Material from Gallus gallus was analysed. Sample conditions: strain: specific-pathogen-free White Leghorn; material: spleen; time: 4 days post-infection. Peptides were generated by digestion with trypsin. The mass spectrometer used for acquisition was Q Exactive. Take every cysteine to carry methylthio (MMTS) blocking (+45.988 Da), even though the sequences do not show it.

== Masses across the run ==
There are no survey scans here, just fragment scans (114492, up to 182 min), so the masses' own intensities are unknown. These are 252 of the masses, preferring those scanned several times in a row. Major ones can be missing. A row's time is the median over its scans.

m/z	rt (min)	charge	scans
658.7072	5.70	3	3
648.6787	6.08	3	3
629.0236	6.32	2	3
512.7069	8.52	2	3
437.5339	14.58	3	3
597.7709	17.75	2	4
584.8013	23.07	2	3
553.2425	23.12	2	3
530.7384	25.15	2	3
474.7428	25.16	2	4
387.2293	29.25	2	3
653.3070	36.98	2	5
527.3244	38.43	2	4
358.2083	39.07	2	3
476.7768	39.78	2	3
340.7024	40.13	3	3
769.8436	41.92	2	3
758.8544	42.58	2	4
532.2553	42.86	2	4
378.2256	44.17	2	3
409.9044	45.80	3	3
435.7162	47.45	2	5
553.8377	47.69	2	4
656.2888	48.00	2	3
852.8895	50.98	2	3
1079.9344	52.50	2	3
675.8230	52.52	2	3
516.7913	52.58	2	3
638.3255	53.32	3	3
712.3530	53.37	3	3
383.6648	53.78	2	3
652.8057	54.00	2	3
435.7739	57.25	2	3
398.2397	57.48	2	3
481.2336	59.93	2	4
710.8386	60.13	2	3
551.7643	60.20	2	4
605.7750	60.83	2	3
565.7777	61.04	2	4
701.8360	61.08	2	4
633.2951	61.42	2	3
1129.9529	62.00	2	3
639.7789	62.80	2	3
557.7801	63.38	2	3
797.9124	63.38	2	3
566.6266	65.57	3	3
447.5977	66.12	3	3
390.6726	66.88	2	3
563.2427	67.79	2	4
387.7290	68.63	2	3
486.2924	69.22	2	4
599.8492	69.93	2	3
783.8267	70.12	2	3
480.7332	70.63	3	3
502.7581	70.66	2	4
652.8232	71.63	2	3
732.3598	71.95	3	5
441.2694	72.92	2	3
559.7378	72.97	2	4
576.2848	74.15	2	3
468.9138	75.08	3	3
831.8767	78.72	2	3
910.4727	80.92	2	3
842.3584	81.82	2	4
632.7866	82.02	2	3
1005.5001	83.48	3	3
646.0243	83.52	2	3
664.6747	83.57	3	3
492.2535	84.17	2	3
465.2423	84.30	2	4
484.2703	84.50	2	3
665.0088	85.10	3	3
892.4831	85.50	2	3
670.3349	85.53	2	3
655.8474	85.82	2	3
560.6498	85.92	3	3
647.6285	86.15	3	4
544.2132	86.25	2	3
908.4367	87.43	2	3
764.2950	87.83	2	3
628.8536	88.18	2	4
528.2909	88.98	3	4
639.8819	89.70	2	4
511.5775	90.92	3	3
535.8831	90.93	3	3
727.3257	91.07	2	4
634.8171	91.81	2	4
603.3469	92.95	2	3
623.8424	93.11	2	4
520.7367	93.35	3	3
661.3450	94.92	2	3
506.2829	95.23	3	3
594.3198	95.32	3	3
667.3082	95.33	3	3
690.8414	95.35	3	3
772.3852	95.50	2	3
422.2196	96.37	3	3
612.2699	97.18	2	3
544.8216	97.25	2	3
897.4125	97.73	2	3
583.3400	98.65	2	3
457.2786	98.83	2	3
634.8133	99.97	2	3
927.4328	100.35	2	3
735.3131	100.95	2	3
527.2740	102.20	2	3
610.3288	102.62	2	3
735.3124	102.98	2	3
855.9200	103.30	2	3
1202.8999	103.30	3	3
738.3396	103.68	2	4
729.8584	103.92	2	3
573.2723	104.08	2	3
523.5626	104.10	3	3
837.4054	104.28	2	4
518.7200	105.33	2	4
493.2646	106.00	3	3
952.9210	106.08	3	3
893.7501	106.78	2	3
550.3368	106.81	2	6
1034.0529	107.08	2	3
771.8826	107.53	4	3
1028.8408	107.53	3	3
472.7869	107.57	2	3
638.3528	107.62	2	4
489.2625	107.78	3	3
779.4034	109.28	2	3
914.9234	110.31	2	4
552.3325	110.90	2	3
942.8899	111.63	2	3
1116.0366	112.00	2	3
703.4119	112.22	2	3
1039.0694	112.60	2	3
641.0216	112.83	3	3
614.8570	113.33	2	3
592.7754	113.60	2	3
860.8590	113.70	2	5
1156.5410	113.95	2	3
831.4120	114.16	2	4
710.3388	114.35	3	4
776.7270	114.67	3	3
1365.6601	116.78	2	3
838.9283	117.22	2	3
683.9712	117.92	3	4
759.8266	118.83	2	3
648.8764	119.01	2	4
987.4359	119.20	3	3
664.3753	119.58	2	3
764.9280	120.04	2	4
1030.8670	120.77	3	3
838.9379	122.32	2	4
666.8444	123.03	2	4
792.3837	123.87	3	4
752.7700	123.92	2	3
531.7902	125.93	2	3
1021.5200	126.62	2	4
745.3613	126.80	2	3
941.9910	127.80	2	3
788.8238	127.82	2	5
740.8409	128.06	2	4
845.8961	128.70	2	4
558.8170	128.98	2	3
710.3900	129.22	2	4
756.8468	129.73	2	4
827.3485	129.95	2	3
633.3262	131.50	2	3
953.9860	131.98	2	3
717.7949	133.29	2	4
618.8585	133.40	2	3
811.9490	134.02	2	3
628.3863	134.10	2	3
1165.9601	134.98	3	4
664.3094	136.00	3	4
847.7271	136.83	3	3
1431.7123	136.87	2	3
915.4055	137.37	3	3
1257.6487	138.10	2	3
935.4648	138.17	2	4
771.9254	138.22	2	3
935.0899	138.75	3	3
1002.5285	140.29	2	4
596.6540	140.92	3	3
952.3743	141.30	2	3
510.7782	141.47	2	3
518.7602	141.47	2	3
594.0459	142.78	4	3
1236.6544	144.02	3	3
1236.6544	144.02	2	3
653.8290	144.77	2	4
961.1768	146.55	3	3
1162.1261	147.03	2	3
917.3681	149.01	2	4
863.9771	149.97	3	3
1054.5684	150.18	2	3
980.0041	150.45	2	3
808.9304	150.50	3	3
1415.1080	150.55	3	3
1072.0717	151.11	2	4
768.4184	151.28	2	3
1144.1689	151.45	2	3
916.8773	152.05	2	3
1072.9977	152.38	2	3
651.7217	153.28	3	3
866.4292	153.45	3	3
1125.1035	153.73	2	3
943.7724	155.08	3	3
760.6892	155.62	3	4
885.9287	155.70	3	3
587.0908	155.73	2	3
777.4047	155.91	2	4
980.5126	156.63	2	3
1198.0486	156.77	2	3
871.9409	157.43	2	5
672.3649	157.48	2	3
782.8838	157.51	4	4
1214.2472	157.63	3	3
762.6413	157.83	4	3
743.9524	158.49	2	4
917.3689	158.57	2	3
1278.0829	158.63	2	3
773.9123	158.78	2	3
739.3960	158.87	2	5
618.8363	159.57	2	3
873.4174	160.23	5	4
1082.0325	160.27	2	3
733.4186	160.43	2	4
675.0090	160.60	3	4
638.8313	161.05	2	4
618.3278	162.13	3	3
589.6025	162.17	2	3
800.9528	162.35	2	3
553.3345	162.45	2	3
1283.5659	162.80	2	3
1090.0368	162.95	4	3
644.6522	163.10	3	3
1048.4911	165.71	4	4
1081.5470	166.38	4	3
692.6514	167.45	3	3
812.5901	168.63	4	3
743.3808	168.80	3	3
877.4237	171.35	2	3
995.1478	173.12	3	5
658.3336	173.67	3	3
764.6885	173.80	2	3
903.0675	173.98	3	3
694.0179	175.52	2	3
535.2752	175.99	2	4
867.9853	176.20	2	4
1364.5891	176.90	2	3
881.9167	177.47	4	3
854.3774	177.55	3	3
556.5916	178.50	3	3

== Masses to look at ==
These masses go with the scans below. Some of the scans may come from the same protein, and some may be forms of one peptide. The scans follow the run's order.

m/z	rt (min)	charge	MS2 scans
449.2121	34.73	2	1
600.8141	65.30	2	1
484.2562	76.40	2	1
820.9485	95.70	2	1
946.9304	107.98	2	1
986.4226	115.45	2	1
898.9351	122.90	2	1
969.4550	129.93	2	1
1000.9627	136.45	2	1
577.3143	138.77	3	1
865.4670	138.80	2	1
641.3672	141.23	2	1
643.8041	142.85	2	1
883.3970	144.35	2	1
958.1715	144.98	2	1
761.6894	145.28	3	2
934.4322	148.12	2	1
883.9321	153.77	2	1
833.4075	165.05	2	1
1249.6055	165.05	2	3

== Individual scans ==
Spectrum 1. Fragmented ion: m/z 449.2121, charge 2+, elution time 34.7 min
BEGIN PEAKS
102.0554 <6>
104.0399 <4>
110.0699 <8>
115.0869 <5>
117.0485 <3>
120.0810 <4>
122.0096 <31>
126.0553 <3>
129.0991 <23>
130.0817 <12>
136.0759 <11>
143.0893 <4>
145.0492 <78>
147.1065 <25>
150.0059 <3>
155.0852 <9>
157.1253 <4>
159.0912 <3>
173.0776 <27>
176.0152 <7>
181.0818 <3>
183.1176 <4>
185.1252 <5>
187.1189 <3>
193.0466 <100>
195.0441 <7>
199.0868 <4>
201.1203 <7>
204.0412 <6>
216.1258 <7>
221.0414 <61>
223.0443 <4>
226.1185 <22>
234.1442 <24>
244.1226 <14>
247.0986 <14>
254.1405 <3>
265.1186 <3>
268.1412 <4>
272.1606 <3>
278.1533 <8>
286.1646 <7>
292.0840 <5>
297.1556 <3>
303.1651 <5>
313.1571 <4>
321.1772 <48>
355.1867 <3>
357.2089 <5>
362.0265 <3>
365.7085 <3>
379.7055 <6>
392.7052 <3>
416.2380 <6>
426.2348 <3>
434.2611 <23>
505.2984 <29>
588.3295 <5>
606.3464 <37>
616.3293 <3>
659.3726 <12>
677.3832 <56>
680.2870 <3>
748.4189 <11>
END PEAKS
Rank 1: CAATALSSK 99%
Explained peaks:
- a(1), 122.01
- a(2), 193.05
- b(2), 221.04
- y(2), 234.14
- int(ALS), 272.16
- y(3)-H2O, 303.17
- y(3), 321.18
- y(8)-H2O(2+), 365.71
- y(4), 434.26
- y(5), 505.30
- y(6)-H2O, 588.33
- y(6), 606.35
- y(7)-H2O, 659.37
- y(7), 677.38
- y(8), 748.42

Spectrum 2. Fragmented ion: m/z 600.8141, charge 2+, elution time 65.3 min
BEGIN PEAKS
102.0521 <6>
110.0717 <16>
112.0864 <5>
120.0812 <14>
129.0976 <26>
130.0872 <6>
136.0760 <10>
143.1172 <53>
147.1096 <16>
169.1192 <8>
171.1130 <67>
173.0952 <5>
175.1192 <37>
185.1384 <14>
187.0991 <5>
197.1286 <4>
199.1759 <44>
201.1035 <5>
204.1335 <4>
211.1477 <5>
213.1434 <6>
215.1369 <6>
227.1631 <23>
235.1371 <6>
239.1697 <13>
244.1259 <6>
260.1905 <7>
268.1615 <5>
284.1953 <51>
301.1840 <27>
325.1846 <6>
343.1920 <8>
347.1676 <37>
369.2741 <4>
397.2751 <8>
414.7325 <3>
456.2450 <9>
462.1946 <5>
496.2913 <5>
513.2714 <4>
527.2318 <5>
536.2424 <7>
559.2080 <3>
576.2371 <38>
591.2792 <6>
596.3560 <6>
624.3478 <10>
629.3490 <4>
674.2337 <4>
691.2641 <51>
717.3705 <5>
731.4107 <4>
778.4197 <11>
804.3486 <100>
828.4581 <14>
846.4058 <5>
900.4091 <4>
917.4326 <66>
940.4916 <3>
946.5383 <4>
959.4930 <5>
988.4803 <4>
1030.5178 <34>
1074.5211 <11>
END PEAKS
Rank 1: AVIILDNDGDR 99%
Explained peaks:
- R-NH3 immonium, 112.09
- a(2), 143.12
- b(2), 171.11
- y(1), 175.12
- b(3), 284.20
- y(3), 347.17
- int(ILDN), 456.25
- y(4), 462.19
- y(5)-NH3, 559.21
- y(5), 576.24
- y(6)-NH3, 674.23
- y(6), 691.26
- y(7), 804.35
- y(8)-NH3, 900.41
- y(8), 917.43
- y(9), 1030.52
Another precursor seems to contribute: KDLEEWNLR, 2+, precursor 601.81. Ions: y(5) 717.37, y(6) 846.41, y(7) 959.49, y(8) 1074.52

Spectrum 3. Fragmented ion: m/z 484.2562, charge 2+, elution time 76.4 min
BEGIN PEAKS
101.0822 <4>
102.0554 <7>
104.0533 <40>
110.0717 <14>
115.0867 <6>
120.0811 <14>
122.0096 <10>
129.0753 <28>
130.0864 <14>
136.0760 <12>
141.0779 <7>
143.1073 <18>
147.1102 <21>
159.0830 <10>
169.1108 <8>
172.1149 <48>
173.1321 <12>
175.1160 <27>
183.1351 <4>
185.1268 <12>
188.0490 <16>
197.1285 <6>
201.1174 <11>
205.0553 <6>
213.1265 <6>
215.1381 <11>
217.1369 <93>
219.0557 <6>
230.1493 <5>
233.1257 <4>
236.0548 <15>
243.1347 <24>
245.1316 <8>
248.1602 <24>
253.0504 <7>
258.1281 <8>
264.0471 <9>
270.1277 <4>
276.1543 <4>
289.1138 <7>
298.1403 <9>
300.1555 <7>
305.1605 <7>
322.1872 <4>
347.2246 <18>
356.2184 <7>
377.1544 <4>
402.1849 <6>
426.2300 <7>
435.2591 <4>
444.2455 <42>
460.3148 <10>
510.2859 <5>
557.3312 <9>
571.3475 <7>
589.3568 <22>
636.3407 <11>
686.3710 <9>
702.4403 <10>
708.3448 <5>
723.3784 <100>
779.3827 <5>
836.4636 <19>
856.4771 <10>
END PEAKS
Rank 1: MISSNIFR 98%
Explained peaks:
- M immonium, 104.05
- F immonium, 120.08
- y(1), 175.12
- a(2), 217.14
- b(2), 245.13
- int(SSN), 289.11
- y(2)-NH3, 305.16
- y(2), 322.19
- y(5), 636.34
- y(6), 723.38
- y(7), 836.46

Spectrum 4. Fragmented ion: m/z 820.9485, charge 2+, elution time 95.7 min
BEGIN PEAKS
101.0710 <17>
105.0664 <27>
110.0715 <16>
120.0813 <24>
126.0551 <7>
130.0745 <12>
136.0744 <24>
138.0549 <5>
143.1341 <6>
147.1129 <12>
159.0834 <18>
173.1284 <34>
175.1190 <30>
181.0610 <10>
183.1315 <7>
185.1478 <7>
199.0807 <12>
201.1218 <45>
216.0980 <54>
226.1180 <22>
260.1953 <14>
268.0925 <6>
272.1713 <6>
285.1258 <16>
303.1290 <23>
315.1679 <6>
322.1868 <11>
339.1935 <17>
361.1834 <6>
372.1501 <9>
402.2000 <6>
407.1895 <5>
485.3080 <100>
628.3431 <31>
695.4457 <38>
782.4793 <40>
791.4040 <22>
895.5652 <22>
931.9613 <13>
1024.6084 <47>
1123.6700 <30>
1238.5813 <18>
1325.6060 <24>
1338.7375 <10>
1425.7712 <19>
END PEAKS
Rank 1: SQSSQVELSPLPQLK 99%
Explained peaks:
- Q immonium, 101.07
- y(1), 147.11
- int(LS-CO), 173.13
- int(LS), 201.12
- b(2), 216.10
- int(PQ), 226.12
- y(2), 260.20
- b(3), 303.13
- int(SQV), 315.17
- b(4)-H2O, 372.15
- int(SSQV), 402.20
- y(4), 485.31
- y(6), 695.45
- y(7), 782.48
- y(8), 895.57
- y(9), 1024.61
- y(10), 1123.67
- y(13), 1425.77

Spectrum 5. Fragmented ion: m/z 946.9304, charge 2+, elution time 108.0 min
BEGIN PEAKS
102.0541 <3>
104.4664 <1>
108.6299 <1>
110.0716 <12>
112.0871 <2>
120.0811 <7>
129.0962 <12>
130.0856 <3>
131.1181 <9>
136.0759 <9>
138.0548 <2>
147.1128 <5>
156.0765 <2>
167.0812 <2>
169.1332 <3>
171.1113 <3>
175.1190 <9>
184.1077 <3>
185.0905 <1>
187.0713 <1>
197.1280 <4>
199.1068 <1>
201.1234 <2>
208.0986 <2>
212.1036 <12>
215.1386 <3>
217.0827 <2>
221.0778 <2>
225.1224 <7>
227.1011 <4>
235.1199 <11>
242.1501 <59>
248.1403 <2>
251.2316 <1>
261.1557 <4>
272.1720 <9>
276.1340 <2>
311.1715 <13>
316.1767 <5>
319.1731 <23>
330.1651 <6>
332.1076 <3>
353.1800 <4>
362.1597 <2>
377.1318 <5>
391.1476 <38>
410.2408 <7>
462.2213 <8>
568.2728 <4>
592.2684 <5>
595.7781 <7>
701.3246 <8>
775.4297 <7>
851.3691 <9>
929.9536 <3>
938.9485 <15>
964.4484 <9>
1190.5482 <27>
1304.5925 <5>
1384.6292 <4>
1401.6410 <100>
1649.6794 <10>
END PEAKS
Rank 1: LQCVPNPELMQSADGSR via the M+2 peak 99%
Explained peaks:
- E immonium, 102.05
- R-NH3 immonium, 112.09
- int(VP-CO), 169.13
- y(1), 175.12
- int(PN-CO), 184.11
- int(AD), 187.07
- int(VP), 197.13
- int(PE-CO), 199.11
- int(PN), 212.10
- b(2)-NH3, 225.12
- int(PE), 227.10
- b(2), 242.15
- int(VPN), 311.17
- y(3), 319.17
- int(QCV), 377.13
- b(3), 391.15
- y(6), 592.27
- y(11)(2+), 595.78
- y(8), 851.37
- y(9), 964.45
- y(11), 1190.55
- y(12), 1304.59
- y(13)-NH3, 1384.63
- y(13), 1401.64

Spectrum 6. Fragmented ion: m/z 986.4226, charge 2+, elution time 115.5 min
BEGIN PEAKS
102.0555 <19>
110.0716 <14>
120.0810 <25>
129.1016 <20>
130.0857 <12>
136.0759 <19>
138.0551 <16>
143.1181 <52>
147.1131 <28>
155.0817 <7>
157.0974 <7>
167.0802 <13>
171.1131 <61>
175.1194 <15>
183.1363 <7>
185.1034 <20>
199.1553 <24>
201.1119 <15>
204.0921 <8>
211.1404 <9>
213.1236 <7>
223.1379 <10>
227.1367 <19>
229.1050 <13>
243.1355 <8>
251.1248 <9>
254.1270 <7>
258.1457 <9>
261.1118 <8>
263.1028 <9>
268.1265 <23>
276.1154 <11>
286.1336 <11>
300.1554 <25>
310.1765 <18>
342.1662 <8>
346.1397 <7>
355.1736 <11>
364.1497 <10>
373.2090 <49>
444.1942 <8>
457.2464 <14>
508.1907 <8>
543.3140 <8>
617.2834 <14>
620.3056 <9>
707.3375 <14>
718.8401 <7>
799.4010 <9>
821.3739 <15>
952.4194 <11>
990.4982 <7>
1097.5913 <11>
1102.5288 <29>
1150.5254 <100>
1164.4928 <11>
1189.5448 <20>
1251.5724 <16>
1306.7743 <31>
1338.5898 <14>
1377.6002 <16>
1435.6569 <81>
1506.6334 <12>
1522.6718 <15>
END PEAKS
Rank 1: GLECSPSTPTMNSYFYK via the M+1 peak 99%
Explained peaks:
- E immonium, 102.06
- F immonium, 120.08
- y(1)-H2O, 129.10
- y(1)-NH3, 130.09
- Y immonium, 136.08
- a(2), 143.12
- y(1), 147.11
- b(2), 171.11
- int(LE), 243.14
- b(3), 300.16
- y(2), 310.18
- int(PTMN), 444.19
- y(3), 457.25
- y(10)-H2O(2+), 617.28
- y(4), 620.31
- y(5), 707.34
- y(6), 821.37
- y(7), 952.42
- y(9), 1150.53
- y(10), 1251.57
- y(11), 1338.59
- y(12), 1435.66
- y(13), 1522.67

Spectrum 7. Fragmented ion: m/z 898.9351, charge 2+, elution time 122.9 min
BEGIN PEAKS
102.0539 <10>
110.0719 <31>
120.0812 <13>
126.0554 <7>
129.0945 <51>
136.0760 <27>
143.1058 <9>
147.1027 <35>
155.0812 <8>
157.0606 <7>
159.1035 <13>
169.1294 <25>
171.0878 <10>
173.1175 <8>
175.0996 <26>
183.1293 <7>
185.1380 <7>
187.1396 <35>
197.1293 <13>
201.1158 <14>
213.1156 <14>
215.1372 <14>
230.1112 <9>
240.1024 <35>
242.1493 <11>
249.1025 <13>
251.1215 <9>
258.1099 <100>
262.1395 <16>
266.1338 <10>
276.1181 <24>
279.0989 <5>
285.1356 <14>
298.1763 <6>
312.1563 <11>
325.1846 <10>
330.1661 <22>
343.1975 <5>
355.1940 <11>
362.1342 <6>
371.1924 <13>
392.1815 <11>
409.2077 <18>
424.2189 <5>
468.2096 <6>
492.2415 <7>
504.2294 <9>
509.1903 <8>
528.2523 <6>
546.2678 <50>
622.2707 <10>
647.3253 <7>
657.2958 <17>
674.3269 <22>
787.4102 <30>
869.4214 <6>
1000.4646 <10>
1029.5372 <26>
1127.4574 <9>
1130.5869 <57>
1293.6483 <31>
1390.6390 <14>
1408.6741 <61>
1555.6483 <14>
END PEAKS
Rank 1: SSTIDYTELLQHFDK 99%
Explained peaks:
- E immonium, 102.05
- H immonium, 110.07
- F immonium, 120.08
- Y immonium, 136.08
- b(2)-H2O, 157.06
- int(TI-H2O), 197.13
- int(TI), 215.14
- int(LQ), 242.15
- b(3)-H2O, 258.11
- y(2), 262.14
- b(3), 276.12
- int(DY), 279.10
- int(HF), 285.14
- int(TID-H2O), 312.16
- int(TID), 330.17
- b(4)-H2O, 371.19
- y(3)-NH3, 392.18
- y(3), 409.21
- b(5), 504.23
- int(DYTE), 509.19
- y(4)-H2O, 528.25
- y(4), 546.27
- y(10)(2+), 647.33
- y(5)-NH3, 657.30
- y(5), 674.33
- y(6), 787.41
- y(8), 1029.54
- y(9), 1130.59
- y(10), 1293.65
- y(11), 1408.67

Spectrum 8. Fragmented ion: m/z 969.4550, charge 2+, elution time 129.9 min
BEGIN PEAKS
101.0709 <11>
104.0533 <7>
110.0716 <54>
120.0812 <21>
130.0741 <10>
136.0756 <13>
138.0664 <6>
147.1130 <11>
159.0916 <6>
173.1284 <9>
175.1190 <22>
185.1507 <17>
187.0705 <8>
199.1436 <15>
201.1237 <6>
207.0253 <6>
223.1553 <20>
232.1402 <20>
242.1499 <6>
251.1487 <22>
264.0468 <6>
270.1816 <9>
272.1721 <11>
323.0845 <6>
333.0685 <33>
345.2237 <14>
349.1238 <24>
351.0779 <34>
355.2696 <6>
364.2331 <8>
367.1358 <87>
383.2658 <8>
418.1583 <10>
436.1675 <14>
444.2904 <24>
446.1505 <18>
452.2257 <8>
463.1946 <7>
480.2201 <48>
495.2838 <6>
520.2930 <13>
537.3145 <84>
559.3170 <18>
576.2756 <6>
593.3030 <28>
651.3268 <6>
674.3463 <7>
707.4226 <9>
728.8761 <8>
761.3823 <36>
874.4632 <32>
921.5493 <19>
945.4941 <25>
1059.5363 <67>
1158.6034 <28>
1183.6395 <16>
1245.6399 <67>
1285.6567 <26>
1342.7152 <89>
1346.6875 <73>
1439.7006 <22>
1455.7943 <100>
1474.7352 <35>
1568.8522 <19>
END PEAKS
Rank 1: CGGSIQTSVNALSDDVLGR 99%
Explained peaks:
- Q immonium, 101.07
- y(1), 175.12
- b(2), 207.03
- y(2), 232.14
- b(3), 264.05
- int(VLG), 270.18
- a(4), 323.08
- b(4)-H2O, 333.07
- y(3), 345.22
- b(4), 351.08
- y(4), 444.29
- b(5)-H2O, 446.15
- y(5), 559.32
- y(6), 674.35
- y(14)-H2O(2+), 728.88
- y(7), 761.38
- y(8), 874.46
- y(9), 945.49
- y(10), 1059.54
- y(11), 1158.60
- y(12), 1245.64
- y(13), 1346.69
- y(14), 1474.74

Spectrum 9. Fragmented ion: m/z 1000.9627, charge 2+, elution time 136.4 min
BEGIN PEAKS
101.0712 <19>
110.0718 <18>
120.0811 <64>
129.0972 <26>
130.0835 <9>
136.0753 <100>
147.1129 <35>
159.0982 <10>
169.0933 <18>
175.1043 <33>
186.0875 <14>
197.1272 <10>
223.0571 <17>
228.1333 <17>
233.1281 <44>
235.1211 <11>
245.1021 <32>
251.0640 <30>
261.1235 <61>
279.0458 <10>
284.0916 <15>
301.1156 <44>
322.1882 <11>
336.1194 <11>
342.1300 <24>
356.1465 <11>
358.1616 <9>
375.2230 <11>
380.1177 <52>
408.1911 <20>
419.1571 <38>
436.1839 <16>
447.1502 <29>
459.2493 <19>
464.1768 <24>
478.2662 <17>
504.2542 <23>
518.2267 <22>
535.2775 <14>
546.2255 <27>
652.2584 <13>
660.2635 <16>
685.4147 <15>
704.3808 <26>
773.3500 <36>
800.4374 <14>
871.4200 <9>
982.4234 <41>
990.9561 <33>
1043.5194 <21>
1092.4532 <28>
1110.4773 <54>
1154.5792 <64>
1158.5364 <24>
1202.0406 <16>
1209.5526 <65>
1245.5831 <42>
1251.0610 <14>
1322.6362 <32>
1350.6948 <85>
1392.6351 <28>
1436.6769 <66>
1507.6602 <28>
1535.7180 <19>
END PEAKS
Rank 1: QGDYVNLVQCESLEDLK via the M+2 peak 99%
Explained peaks:
- a(1), 101.07
- Y immonium, 136.08
- y(1), 147.11
- b(2), 186.09
- int(NL), 228.13
- int(CE), 279.05
- b(3)-NH3, 284.09
- b(3), 301.12
- int(GDY), 336.12
- int(LED), 358.16
- y(3), 375.22
- a(4), 436.18
- b(4)-NH3, 447.15
- b(4), 464.18
- b(5)-NH3, 546.23
- b(6)-NH3, 660.26
- y(6), 704.38
- b(7)-NH3, 773.35
- b(8)-H2O, 871.42
- y(8), 982.42
- p-H2O(2+), 990.96
- y(9), 1110.48
- y(10), 1209.55
- y(11), 1322.64
- y(12), 1436.68

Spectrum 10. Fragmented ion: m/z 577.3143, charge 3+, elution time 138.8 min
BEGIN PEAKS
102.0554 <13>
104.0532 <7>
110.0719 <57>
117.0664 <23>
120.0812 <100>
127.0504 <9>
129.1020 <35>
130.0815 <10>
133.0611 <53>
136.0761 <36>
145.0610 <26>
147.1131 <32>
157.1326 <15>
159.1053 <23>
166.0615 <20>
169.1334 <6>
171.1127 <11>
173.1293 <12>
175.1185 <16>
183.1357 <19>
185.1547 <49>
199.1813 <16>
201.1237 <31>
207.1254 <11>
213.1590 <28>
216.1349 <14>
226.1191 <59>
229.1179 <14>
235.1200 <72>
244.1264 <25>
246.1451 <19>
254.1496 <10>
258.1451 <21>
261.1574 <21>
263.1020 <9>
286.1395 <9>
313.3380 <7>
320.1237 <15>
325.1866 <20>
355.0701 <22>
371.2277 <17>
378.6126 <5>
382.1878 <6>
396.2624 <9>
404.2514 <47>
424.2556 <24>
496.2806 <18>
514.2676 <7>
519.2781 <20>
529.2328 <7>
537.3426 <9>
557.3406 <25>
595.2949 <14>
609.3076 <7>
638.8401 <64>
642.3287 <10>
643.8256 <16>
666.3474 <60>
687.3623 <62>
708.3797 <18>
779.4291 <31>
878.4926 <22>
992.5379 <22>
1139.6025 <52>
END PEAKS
Rank 1: GSVLPHFNVLFDGLSK 99%
Explained peaks:
- H immonium, 110.07
- a(2), 117.07
- F immonium, 120.08
- b(2)-H2O, 127.05
- y(1)-H2O, 129.10
- b(2), 145.06
- y(1), 147.11
- int(GL), 171.11
- int(LS-CO), 173.13
- int(LS), 201.12
- int(PH-CO), 207.13
- int(VL), 213.16
- a(3), 216.13
- b(3)-H2O, 226.12
- int(PH), 235.12
- b(3), 244.13
- int(GLS), 258.15
- int(LF), 261.16
- int(FD), 263.10
- int(DGL), 286.14
- int(FDG), 320.12
- int(PHF), 382.19
- y(4), 404.25
- y(5), 519.28
- int(PHFNV), 595.29
- y(11)(2+), 638.84
- y(6), 666.35
- y(12)(2+), 687.36
- int(PHFNVL), 708.38
- y(7), 779.43
- y(8), 878.49
- y(9), 992.54
- y(10), 1139.60

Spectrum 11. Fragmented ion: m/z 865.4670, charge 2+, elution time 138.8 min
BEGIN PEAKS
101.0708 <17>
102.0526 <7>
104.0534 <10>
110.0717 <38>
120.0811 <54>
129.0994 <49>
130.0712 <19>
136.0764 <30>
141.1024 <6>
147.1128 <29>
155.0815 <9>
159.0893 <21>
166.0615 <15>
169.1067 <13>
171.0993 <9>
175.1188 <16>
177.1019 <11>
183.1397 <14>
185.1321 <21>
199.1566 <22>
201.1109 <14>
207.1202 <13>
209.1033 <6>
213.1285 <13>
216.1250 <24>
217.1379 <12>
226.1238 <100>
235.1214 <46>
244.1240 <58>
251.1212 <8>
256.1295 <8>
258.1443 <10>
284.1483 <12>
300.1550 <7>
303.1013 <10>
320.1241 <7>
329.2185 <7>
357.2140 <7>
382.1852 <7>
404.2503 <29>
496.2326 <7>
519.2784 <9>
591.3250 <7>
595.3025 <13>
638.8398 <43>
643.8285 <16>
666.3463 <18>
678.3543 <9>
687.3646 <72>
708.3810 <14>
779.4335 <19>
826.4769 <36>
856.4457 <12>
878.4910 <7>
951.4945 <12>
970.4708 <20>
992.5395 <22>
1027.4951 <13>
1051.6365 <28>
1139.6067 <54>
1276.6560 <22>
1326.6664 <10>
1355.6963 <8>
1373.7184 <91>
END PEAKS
The same neutral mass as scan 10, at another charge and at about the same time. The peaks in common include that scan's y(5), y(6), y(7), y(8), y(9), y(10), y(11)(2+) and y(12)(2+).
Rank 1: GSVLPHFNVLFDGLSK 99%
Explained peaks:
- H immonium, 110.07
- F immonium, 120.08
- y(1), 147.11
- int(GLS), 258.14
- int(FDG), 320.12
- y(3)-H2O, 329.22
- b(4), 357.21
- int(PHF), 382.19
- y(4), 404.25
- int(PHFN), 496.23
- y(5), 519.28
- b(6), 591.33
- int(PHFNV), 595.30
- y(11)(2+), 638.84
- y(6), 666.35
- y(12)-H2O(2+), 678.35
- y(12)(2+), 687.36
- int(PHFNVL), 708.38
- y(7), 779.43
- y(8), 878.49
- b(9), 951.49
- y(9), 992.54
- y(10), 1139.61
- y(11), 1276.66
- b(12), 1326.67
- y(12)-H2O, 1355.70
- y(12), 1373.72

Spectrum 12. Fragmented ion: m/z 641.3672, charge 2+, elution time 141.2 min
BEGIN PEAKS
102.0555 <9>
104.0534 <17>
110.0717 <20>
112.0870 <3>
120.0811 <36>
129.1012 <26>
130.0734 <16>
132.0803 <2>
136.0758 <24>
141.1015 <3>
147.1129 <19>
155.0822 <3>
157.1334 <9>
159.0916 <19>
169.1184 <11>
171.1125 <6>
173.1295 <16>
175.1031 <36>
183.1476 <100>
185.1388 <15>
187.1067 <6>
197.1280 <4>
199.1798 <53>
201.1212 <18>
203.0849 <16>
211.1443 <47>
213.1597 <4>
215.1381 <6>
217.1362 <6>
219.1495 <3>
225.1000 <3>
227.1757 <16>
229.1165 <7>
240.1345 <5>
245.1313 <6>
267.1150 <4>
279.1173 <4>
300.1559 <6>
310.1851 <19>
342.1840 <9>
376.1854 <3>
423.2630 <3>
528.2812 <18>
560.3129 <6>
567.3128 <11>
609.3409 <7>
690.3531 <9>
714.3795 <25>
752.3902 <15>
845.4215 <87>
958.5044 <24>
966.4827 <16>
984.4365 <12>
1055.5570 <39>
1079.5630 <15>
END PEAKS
Rank 1: ILPIMFGSLYK 99%
Explained peaks:
- M immonium, 104.05
- F immonium, 120.08
- y(1)-H2O, 129.10
- Y immonium, 136.08
- y(1), 147.11
- int(SL-CO), 173.13
- int(LP-CO), 183.15
- a(2), 199.18
- int(SL), 201.12
- int(LP), 211.14
- int(IM-CO), 217.14
- b(2), 227.18
- int(IM), 245.13
- int(MF), 279.12
- int(PIM), 342.18
- y(3), 423.26
- y(9)(2+), 528.28
- y(5), 567.31
- y(6), 714.38
- y(7), 845.42
- y(8), 958.50
- y(9), 1055.56

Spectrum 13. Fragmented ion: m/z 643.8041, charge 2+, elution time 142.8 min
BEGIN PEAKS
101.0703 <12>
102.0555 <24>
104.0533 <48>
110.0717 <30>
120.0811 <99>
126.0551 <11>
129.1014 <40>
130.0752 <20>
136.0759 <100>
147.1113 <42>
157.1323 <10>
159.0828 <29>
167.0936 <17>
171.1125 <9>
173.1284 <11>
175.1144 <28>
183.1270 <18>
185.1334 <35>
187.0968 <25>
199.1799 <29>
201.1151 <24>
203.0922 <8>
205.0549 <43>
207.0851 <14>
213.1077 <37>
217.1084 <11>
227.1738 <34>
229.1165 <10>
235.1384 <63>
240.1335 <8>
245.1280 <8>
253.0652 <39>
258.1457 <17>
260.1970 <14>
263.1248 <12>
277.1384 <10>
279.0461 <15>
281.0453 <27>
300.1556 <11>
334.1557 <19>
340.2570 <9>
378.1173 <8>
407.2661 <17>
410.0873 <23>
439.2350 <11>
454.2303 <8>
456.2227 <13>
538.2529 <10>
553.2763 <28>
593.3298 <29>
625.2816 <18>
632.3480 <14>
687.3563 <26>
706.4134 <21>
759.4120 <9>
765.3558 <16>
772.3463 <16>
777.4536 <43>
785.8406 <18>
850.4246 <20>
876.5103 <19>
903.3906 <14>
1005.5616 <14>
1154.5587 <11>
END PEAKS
Rank 1: MCEVALGEFLK via the M+1 peak 99%
Explained peaks:
- E immonium, 102.06
- M immonium, 104.05
- F immonium, 120.08
- y(1)-H2O, 129.10
- y(1), 147.11
- y(2), 260.20
- b(2), 281.05
- int(EVA), 300.16
- int(CEV), 378.12
- y(3), 407.27
- b(3), 410.09
- y(5), 593.33
- y(6), 706.41
- y(7), 777.45
- y(9), 1005.56
- y(10), 1154.56

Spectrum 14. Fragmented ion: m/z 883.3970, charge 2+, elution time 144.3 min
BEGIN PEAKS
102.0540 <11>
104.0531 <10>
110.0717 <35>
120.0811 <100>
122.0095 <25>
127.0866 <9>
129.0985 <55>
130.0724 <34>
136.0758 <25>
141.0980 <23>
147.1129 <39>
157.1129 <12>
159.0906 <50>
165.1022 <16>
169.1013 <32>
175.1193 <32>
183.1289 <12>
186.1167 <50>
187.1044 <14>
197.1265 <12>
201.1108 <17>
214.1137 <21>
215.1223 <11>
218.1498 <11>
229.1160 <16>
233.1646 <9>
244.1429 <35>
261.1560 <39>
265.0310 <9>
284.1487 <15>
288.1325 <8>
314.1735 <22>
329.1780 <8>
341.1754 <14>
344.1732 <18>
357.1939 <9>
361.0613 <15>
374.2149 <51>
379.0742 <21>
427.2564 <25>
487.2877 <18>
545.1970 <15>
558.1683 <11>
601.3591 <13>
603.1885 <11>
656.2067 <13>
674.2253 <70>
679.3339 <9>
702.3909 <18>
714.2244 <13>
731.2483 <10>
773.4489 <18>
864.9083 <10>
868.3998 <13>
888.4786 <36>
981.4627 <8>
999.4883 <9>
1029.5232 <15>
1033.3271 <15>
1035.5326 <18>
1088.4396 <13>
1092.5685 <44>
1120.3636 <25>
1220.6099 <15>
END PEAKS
Rank 1: [-17.0265]-QLCDNAGFDATNILNK 99%
Explained peaks:
- F immonium, 120.08
- y(1), 147.11
- a(2), 197.13
- y(2), 261.16
- int(CDN), 379.07
- y(5), 601.36
- b(5), 603.19
- b(6), 674.23
- b(7)-NH3, 714.22
- b(7), 731.25
- y(7), 773.45
- y(8), 888.48
- y(9), 1035.53
- y(10), 1092.57

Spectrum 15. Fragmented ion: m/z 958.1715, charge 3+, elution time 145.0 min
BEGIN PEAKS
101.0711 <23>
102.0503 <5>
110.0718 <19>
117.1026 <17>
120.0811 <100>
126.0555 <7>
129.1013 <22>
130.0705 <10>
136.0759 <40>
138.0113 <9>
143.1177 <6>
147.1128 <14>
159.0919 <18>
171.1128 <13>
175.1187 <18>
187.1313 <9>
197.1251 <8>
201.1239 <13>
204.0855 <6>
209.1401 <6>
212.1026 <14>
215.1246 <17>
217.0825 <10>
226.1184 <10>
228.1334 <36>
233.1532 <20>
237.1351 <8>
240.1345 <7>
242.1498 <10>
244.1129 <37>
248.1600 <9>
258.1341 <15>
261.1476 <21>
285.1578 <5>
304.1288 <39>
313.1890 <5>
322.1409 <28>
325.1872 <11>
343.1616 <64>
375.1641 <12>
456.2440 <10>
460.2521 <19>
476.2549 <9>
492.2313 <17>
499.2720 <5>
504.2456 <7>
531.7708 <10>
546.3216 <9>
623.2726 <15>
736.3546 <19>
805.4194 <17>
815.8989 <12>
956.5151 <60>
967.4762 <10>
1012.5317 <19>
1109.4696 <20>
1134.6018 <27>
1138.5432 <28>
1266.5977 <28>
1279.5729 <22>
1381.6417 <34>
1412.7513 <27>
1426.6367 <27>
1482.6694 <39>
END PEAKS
Rank 1: VQDLFGSVGLNVNNPHFLIMQGQITK via the M+3 peak 30%; VQDLFGSVGLN[+0.9840]VNNPHFLIMQGQITK via the M+2 peak 25%; VQDLFGSVGLNVN[+0.9840]NPHFLIMQGQITK via the M+2 peak 20%; VQDLFGSVGLNVNN[+0.9840]PHFLIMQGQITK via the M+2 peak 15%
Explained peaks under the best match:
- Q immonium, 101.07
- H immonium, 110.07
- F immonium, 120.08
- y(1)-H2O, 129.10
- y(1), 147.11
- b(2), 228.13
- y(2), 248.16
- b(3), 343.16
- b(4), 456.24
- int(QDLF), 504.25
- y(5), 546.32
- y(7), 805.42
- y(18)(2+), 1012.53
- y(12), 1412.75

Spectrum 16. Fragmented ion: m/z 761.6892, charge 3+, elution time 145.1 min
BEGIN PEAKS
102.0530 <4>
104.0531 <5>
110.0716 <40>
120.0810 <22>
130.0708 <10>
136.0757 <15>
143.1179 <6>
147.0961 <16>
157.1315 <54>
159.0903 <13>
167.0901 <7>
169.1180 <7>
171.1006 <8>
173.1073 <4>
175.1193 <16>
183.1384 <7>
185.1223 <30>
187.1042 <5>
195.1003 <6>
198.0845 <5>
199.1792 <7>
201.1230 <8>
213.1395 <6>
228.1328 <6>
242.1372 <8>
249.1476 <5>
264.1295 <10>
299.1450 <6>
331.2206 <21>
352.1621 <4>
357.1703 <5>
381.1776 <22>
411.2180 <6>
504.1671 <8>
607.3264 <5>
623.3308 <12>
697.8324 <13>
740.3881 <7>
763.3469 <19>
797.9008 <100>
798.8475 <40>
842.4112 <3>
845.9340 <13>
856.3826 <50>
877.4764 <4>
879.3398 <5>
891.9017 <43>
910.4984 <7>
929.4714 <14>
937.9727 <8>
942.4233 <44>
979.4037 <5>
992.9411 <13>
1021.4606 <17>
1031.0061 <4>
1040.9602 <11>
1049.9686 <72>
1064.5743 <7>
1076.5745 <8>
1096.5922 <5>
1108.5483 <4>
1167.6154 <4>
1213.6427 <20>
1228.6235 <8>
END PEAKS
Rank 1: ALGGTTADAMCPILEFEADRR 99%
Explained peaks:
- M immonium, 104.05
- F immonium, 120.08
- a(2), 157.13
- y(1), 175.12
- int(LGG), 228.13
- y(2), 331.22
- y(10)(2+), 623.33
- y(11)(2+), 697.83
- y(12)(2+), 763.35
- y(14)(2+), 856.38
- y(15)(2+), 891.90
- y(16)(2+), 942.42
- y(17)(2+), 992.94
- y(18)(2+), 1021.46
- y(19)-H2O(2+), 1040.96
- y(19)(2+), 1049.97
- y(10)-NH3, 1228.62

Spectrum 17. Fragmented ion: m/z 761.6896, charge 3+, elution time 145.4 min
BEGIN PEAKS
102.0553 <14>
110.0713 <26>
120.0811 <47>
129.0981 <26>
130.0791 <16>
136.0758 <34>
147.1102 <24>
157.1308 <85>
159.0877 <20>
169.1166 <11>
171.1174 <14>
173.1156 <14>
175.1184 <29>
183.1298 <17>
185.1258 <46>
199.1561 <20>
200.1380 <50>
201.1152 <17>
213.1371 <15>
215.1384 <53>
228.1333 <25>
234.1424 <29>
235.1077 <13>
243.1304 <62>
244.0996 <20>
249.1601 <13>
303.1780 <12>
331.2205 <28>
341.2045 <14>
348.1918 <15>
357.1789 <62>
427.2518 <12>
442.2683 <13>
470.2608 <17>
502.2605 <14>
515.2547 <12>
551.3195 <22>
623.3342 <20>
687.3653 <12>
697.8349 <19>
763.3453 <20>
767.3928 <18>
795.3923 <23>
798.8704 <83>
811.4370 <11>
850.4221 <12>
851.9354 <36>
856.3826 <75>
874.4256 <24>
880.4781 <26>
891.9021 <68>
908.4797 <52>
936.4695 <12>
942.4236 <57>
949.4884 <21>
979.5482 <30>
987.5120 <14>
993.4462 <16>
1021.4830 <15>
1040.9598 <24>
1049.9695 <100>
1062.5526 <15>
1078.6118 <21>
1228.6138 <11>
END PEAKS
Same precursor as scan 16 and at about the same time. Shared peaks include that scan's y(2), y(10)(2+), y(11)(2+), y(12)(2+), y(14)(2+), y(15)(2+), y(16)(2+) and y(19)(2+).
Rank 1: ALGGTTADAMCPILEFEADRR 99%
Explained peaks:
- E immonium, 102.06
- F immonium, 120.08
- a(2), 157.13
- y(1), 175.12
- b(2), 185.13
- int(LGG), 228.13
- y(2), 331.22
- y(10)(2+), 623.33
- y(11)(2+), 697.83
- y(12)(2+), 763.35
- y(13)(2+), 798.87
- y(14)(2+), 856.38
- y(15)(2+), 891.90
- y(16)(2+), 942.42
- y(19)-H2O(2+), 1040.96
- y(19)(2+), 1049.97
- y(10)-NH3, 1228.61

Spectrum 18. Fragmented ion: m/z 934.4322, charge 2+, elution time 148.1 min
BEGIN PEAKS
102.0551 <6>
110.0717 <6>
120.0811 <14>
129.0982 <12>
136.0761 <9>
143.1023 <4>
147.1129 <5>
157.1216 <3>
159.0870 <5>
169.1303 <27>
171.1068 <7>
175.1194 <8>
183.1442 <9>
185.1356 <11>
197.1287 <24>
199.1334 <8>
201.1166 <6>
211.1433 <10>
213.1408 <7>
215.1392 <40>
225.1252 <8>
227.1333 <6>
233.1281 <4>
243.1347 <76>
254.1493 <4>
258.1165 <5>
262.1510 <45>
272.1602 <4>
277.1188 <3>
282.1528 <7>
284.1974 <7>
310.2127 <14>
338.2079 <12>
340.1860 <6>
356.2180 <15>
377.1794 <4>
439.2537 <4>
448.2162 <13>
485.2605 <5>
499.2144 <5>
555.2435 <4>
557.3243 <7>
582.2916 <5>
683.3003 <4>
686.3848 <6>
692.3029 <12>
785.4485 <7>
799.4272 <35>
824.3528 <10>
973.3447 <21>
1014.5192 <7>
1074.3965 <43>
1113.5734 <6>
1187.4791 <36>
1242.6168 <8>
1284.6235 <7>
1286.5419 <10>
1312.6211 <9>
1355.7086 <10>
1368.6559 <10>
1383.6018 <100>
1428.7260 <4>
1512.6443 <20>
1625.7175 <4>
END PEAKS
Rank 1: ELIEPVLTCFNDADSR 99%
Explained peaks:
- a(1), 102.06
- F immonium, 120.08
- y(1), 175.12
- int(PV), 197.13
- a(2), 215.14
- b(2)-H2O, 225.13
- b(2), 243.13
- y(2), 262.15
- int(PVL), 310.21
- b(3)-H2O, 338.21
- int(IEP), 340.19
- b(3), 356.22
- y(3), 377.18
- int(IEPV), 439.25
- y(4), 448.22
- b(4), 485.26
- y(12)-H2O(2+), 683.30
- y(12)(2+), 692.30
- y(7), 824.35
- y(8), 973.34
- y(9), 1074.40
- y(10), 1187.48
- y(11), 1286.54
- y(12), 1383.60
- y(13), 1512.64
- y(14), 1625.72

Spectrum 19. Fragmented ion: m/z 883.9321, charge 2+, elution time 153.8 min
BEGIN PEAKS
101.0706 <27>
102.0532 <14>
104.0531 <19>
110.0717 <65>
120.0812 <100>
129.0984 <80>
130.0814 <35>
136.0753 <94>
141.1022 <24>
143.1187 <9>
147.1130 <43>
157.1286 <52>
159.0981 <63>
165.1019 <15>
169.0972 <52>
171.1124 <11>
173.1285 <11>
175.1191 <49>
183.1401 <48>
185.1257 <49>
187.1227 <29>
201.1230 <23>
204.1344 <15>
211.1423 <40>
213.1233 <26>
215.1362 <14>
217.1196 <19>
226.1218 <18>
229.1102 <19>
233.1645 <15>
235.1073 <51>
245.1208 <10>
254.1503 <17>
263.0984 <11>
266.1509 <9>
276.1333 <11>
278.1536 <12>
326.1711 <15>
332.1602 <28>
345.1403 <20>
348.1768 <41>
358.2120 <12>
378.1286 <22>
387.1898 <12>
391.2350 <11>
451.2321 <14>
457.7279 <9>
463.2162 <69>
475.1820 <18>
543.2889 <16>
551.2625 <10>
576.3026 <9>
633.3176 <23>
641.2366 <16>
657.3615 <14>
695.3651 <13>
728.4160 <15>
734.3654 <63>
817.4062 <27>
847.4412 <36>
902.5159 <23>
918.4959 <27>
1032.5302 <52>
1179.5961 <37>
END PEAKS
Rank 1: DFDPLFNAITGLN[+0.9840]GSGK 90%
Explained peaks:
- F immonium, 120.08
- y(1), 147.11
- y(2), 204.13
- a(2), 235.11
- b(2), 263.10
- int(DPL), 326.17
- int(PLF), 358.21
- b(3), 378.13
- int(TGLN[+0.9840]), 387.19
- y(10)-NH3(2+), 451.23
- y(5), 463.22
- b(4), 475.18
- int(PLFNA), 543.29
- y(6), 576.30
- y(7), 633.32
- y(14)(2+), 695.37
- y(8), 734.37
- y(16)-H2O(2+), 817.41
- y(9), 847.44
- y(10), 918.50
- y(11), 1032.53
- y(12), 1179.60

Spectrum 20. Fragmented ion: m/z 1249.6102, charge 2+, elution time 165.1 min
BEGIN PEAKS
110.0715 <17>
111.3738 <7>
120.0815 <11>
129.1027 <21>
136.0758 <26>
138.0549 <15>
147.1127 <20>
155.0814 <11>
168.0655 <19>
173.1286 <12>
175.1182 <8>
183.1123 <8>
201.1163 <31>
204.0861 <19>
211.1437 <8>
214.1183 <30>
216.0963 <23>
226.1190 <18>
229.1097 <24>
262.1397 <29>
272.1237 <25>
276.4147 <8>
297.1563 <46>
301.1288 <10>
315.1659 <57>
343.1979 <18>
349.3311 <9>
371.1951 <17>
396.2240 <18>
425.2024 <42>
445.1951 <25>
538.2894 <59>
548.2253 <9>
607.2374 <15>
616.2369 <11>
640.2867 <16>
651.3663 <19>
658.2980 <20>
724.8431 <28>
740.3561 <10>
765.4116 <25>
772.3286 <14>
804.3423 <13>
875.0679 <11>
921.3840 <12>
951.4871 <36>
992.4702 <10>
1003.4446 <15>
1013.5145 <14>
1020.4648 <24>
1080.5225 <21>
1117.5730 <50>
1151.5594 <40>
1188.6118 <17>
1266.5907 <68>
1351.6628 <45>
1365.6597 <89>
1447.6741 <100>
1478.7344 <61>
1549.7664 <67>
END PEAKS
Rank 1: VNTVEDYQAIVDAEWNILYDK 99%
Explained peaks:
- y(1)-H2O, 129.10
- Y immonium, 136.08
- y(1), 147.11
- b(2), 214.12
- int(NT), 216.10
- y(2), 262.14
- b(3)-H2O, 297.16
- int(WN), 301.13
- b(3), 315.17
- b(4)-H2O, 396.22
- y(3), 425.20
- y(4), 538.29
- b(6)-H2O, 640.29
- y(5), 651.37
- b(6), 658.30
- y(6), 765.41
- b(7)-NH3, 804.34
- y(7), 951.49
- b(9)-NH3, 1003.44
- b(9), 1020.46
- y(8), 1080.52
- y(9), 1151.56
- y(10), 1266.59
- y(11), 1365.66
- y(12), 1478.73
- y(13), 1549.77

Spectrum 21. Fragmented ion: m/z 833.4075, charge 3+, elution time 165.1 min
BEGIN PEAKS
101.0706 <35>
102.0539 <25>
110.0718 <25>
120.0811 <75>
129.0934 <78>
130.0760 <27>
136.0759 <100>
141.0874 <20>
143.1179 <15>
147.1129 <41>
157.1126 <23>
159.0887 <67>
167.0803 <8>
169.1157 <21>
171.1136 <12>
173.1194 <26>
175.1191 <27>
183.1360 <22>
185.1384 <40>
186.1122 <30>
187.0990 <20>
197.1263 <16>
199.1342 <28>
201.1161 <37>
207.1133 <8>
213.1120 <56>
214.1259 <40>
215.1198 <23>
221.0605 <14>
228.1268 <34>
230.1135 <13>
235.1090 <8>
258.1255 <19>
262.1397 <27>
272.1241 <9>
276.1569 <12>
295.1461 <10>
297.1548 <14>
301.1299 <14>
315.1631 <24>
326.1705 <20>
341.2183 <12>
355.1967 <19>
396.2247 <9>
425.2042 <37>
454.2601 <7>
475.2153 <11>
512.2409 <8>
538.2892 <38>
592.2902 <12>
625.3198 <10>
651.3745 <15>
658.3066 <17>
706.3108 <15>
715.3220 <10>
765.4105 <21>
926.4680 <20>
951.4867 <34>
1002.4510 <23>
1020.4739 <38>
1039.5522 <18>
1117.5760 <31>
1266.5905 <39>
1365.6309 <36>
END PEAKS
Same neutral mass as scan 20, in a different charge state and at about the same time. The peaks in common include scan 20's y(1), y(2), y(3), y(4), y(5), y(6), y(7) and y(10).
Rank 1: VNTVEDYQAIVDAEWNILYDK 99%
Explained peaks:
- Q immonium, 101.07
- E immonium, 102.05
- Y immonium, 136.08
- y(1), 147.11
- W immonium, 159.09
- y(2), 262.14
- b(3)-H2O, 297.15
- b(3), 315.16
- int(NIL), 341.22
- b(4)-H2O, 396.22
- y(3), 425.20
- y(4), 538.29
- y(5), 651.37
- b(6), 658.31
- y(6), 765.41
- y(7), 951.49
- b(9)-H2O, 1002.45
- b(9), 1020.47
- y(10), 1266.59

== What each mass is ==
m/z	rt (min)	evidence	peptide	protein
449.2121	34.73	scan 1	CAATALSSK	CCT7
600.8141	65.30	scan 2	AVIILDNDGDR	COPZ1
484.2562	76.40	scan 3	MISSNIFR	PPP2R5A
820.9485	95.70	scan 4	SQSSQVELSPLPQLK	PPP2R5A
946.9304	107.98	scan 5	LQCVPNPELMQSADGSR via the M+2 peak	VAC14
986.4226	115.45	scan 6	GLECSPSTPTMNSYFYK via the M+1 peak	VAC14
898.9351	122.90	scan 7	SSTIDYTELLQHFDK	VAC14
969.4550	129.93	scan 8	CGGSIQTSVNALSDDVLGR	CCT7
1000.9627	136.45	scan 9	QGDYVNLVQCESLEDLK via the M+2 peak	ATP6V0D1
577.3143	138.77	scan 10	GSVLPHFNVLFDGLSK	VAC14
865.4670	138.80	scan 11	GSVLPHFNVLFDGLSK	VAC14
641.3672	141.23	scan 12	ILPIMFGSLYK	PPP2R5A
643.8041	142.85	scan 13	MCEVALGEFLK via the M+1 peak	VAC14
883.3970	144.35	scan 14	[-17.0265]-QLCDNAGFDATNILNK	CCT7
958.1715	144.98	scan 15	VQDLFGSVGLNVNNPHFLIMQGQITK via the M+3 peak (uncertain)	SMC2
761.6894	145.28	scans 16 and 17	ALGGTTADAMCPILEFEADRR	ATP6V0D1
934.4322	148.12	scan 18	ELIEPVLTCFNDADSR	VAC14
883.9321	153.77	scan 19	DFDPLFNAITGLN[+0.9840]GSGK	SMC2
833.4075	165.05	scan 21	VNTVEDYQAIVDAEWNILYDK	CCT7
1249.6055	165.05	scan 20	VNTVEDYQAIVDAEWNILYDK	CCT7

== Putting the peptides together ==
- Scans 1, 8, 14, 20 and 21: 4 peptides of T-complex protein 1 subunit eta (CCT7, Q5ZJK8). These scans cover residues 158-166, 257-277, 326-344 and 448-463 of its 553 residues.
- Scans 3, 4 and 12: 3 peptides of Protein phosphatase 2 regulatory subunit B'alpha (PPP2R5A, E1C5A3). These scans cover residues 36-50, 116-123 and 381-391 of its 476 residues.
- Scans 5, 6, 7, 10, 11, 13 and 18: 6 peptides of Protein VAC14 homolog (VAC14, Q5ZIW5). These scans cover residues 93-108, 126-141, 235-245, 511-527, 715-731 and 741-755 of its 780 residues.
- Scans 9, 16 and 17: 2 peptides of V-type proton ATPase subunit (ATP6V0D1, A0A8V0ZJC4). These scans cover residues 30-46 and 197-217 of its 349 residues.
- Scans 15 and 19: 2 peptides of Structural maintenance of chromosomes protein 2 (SMC2, Q90988). These scans cover residues 22-38 and 127-152 of its 1189 residues.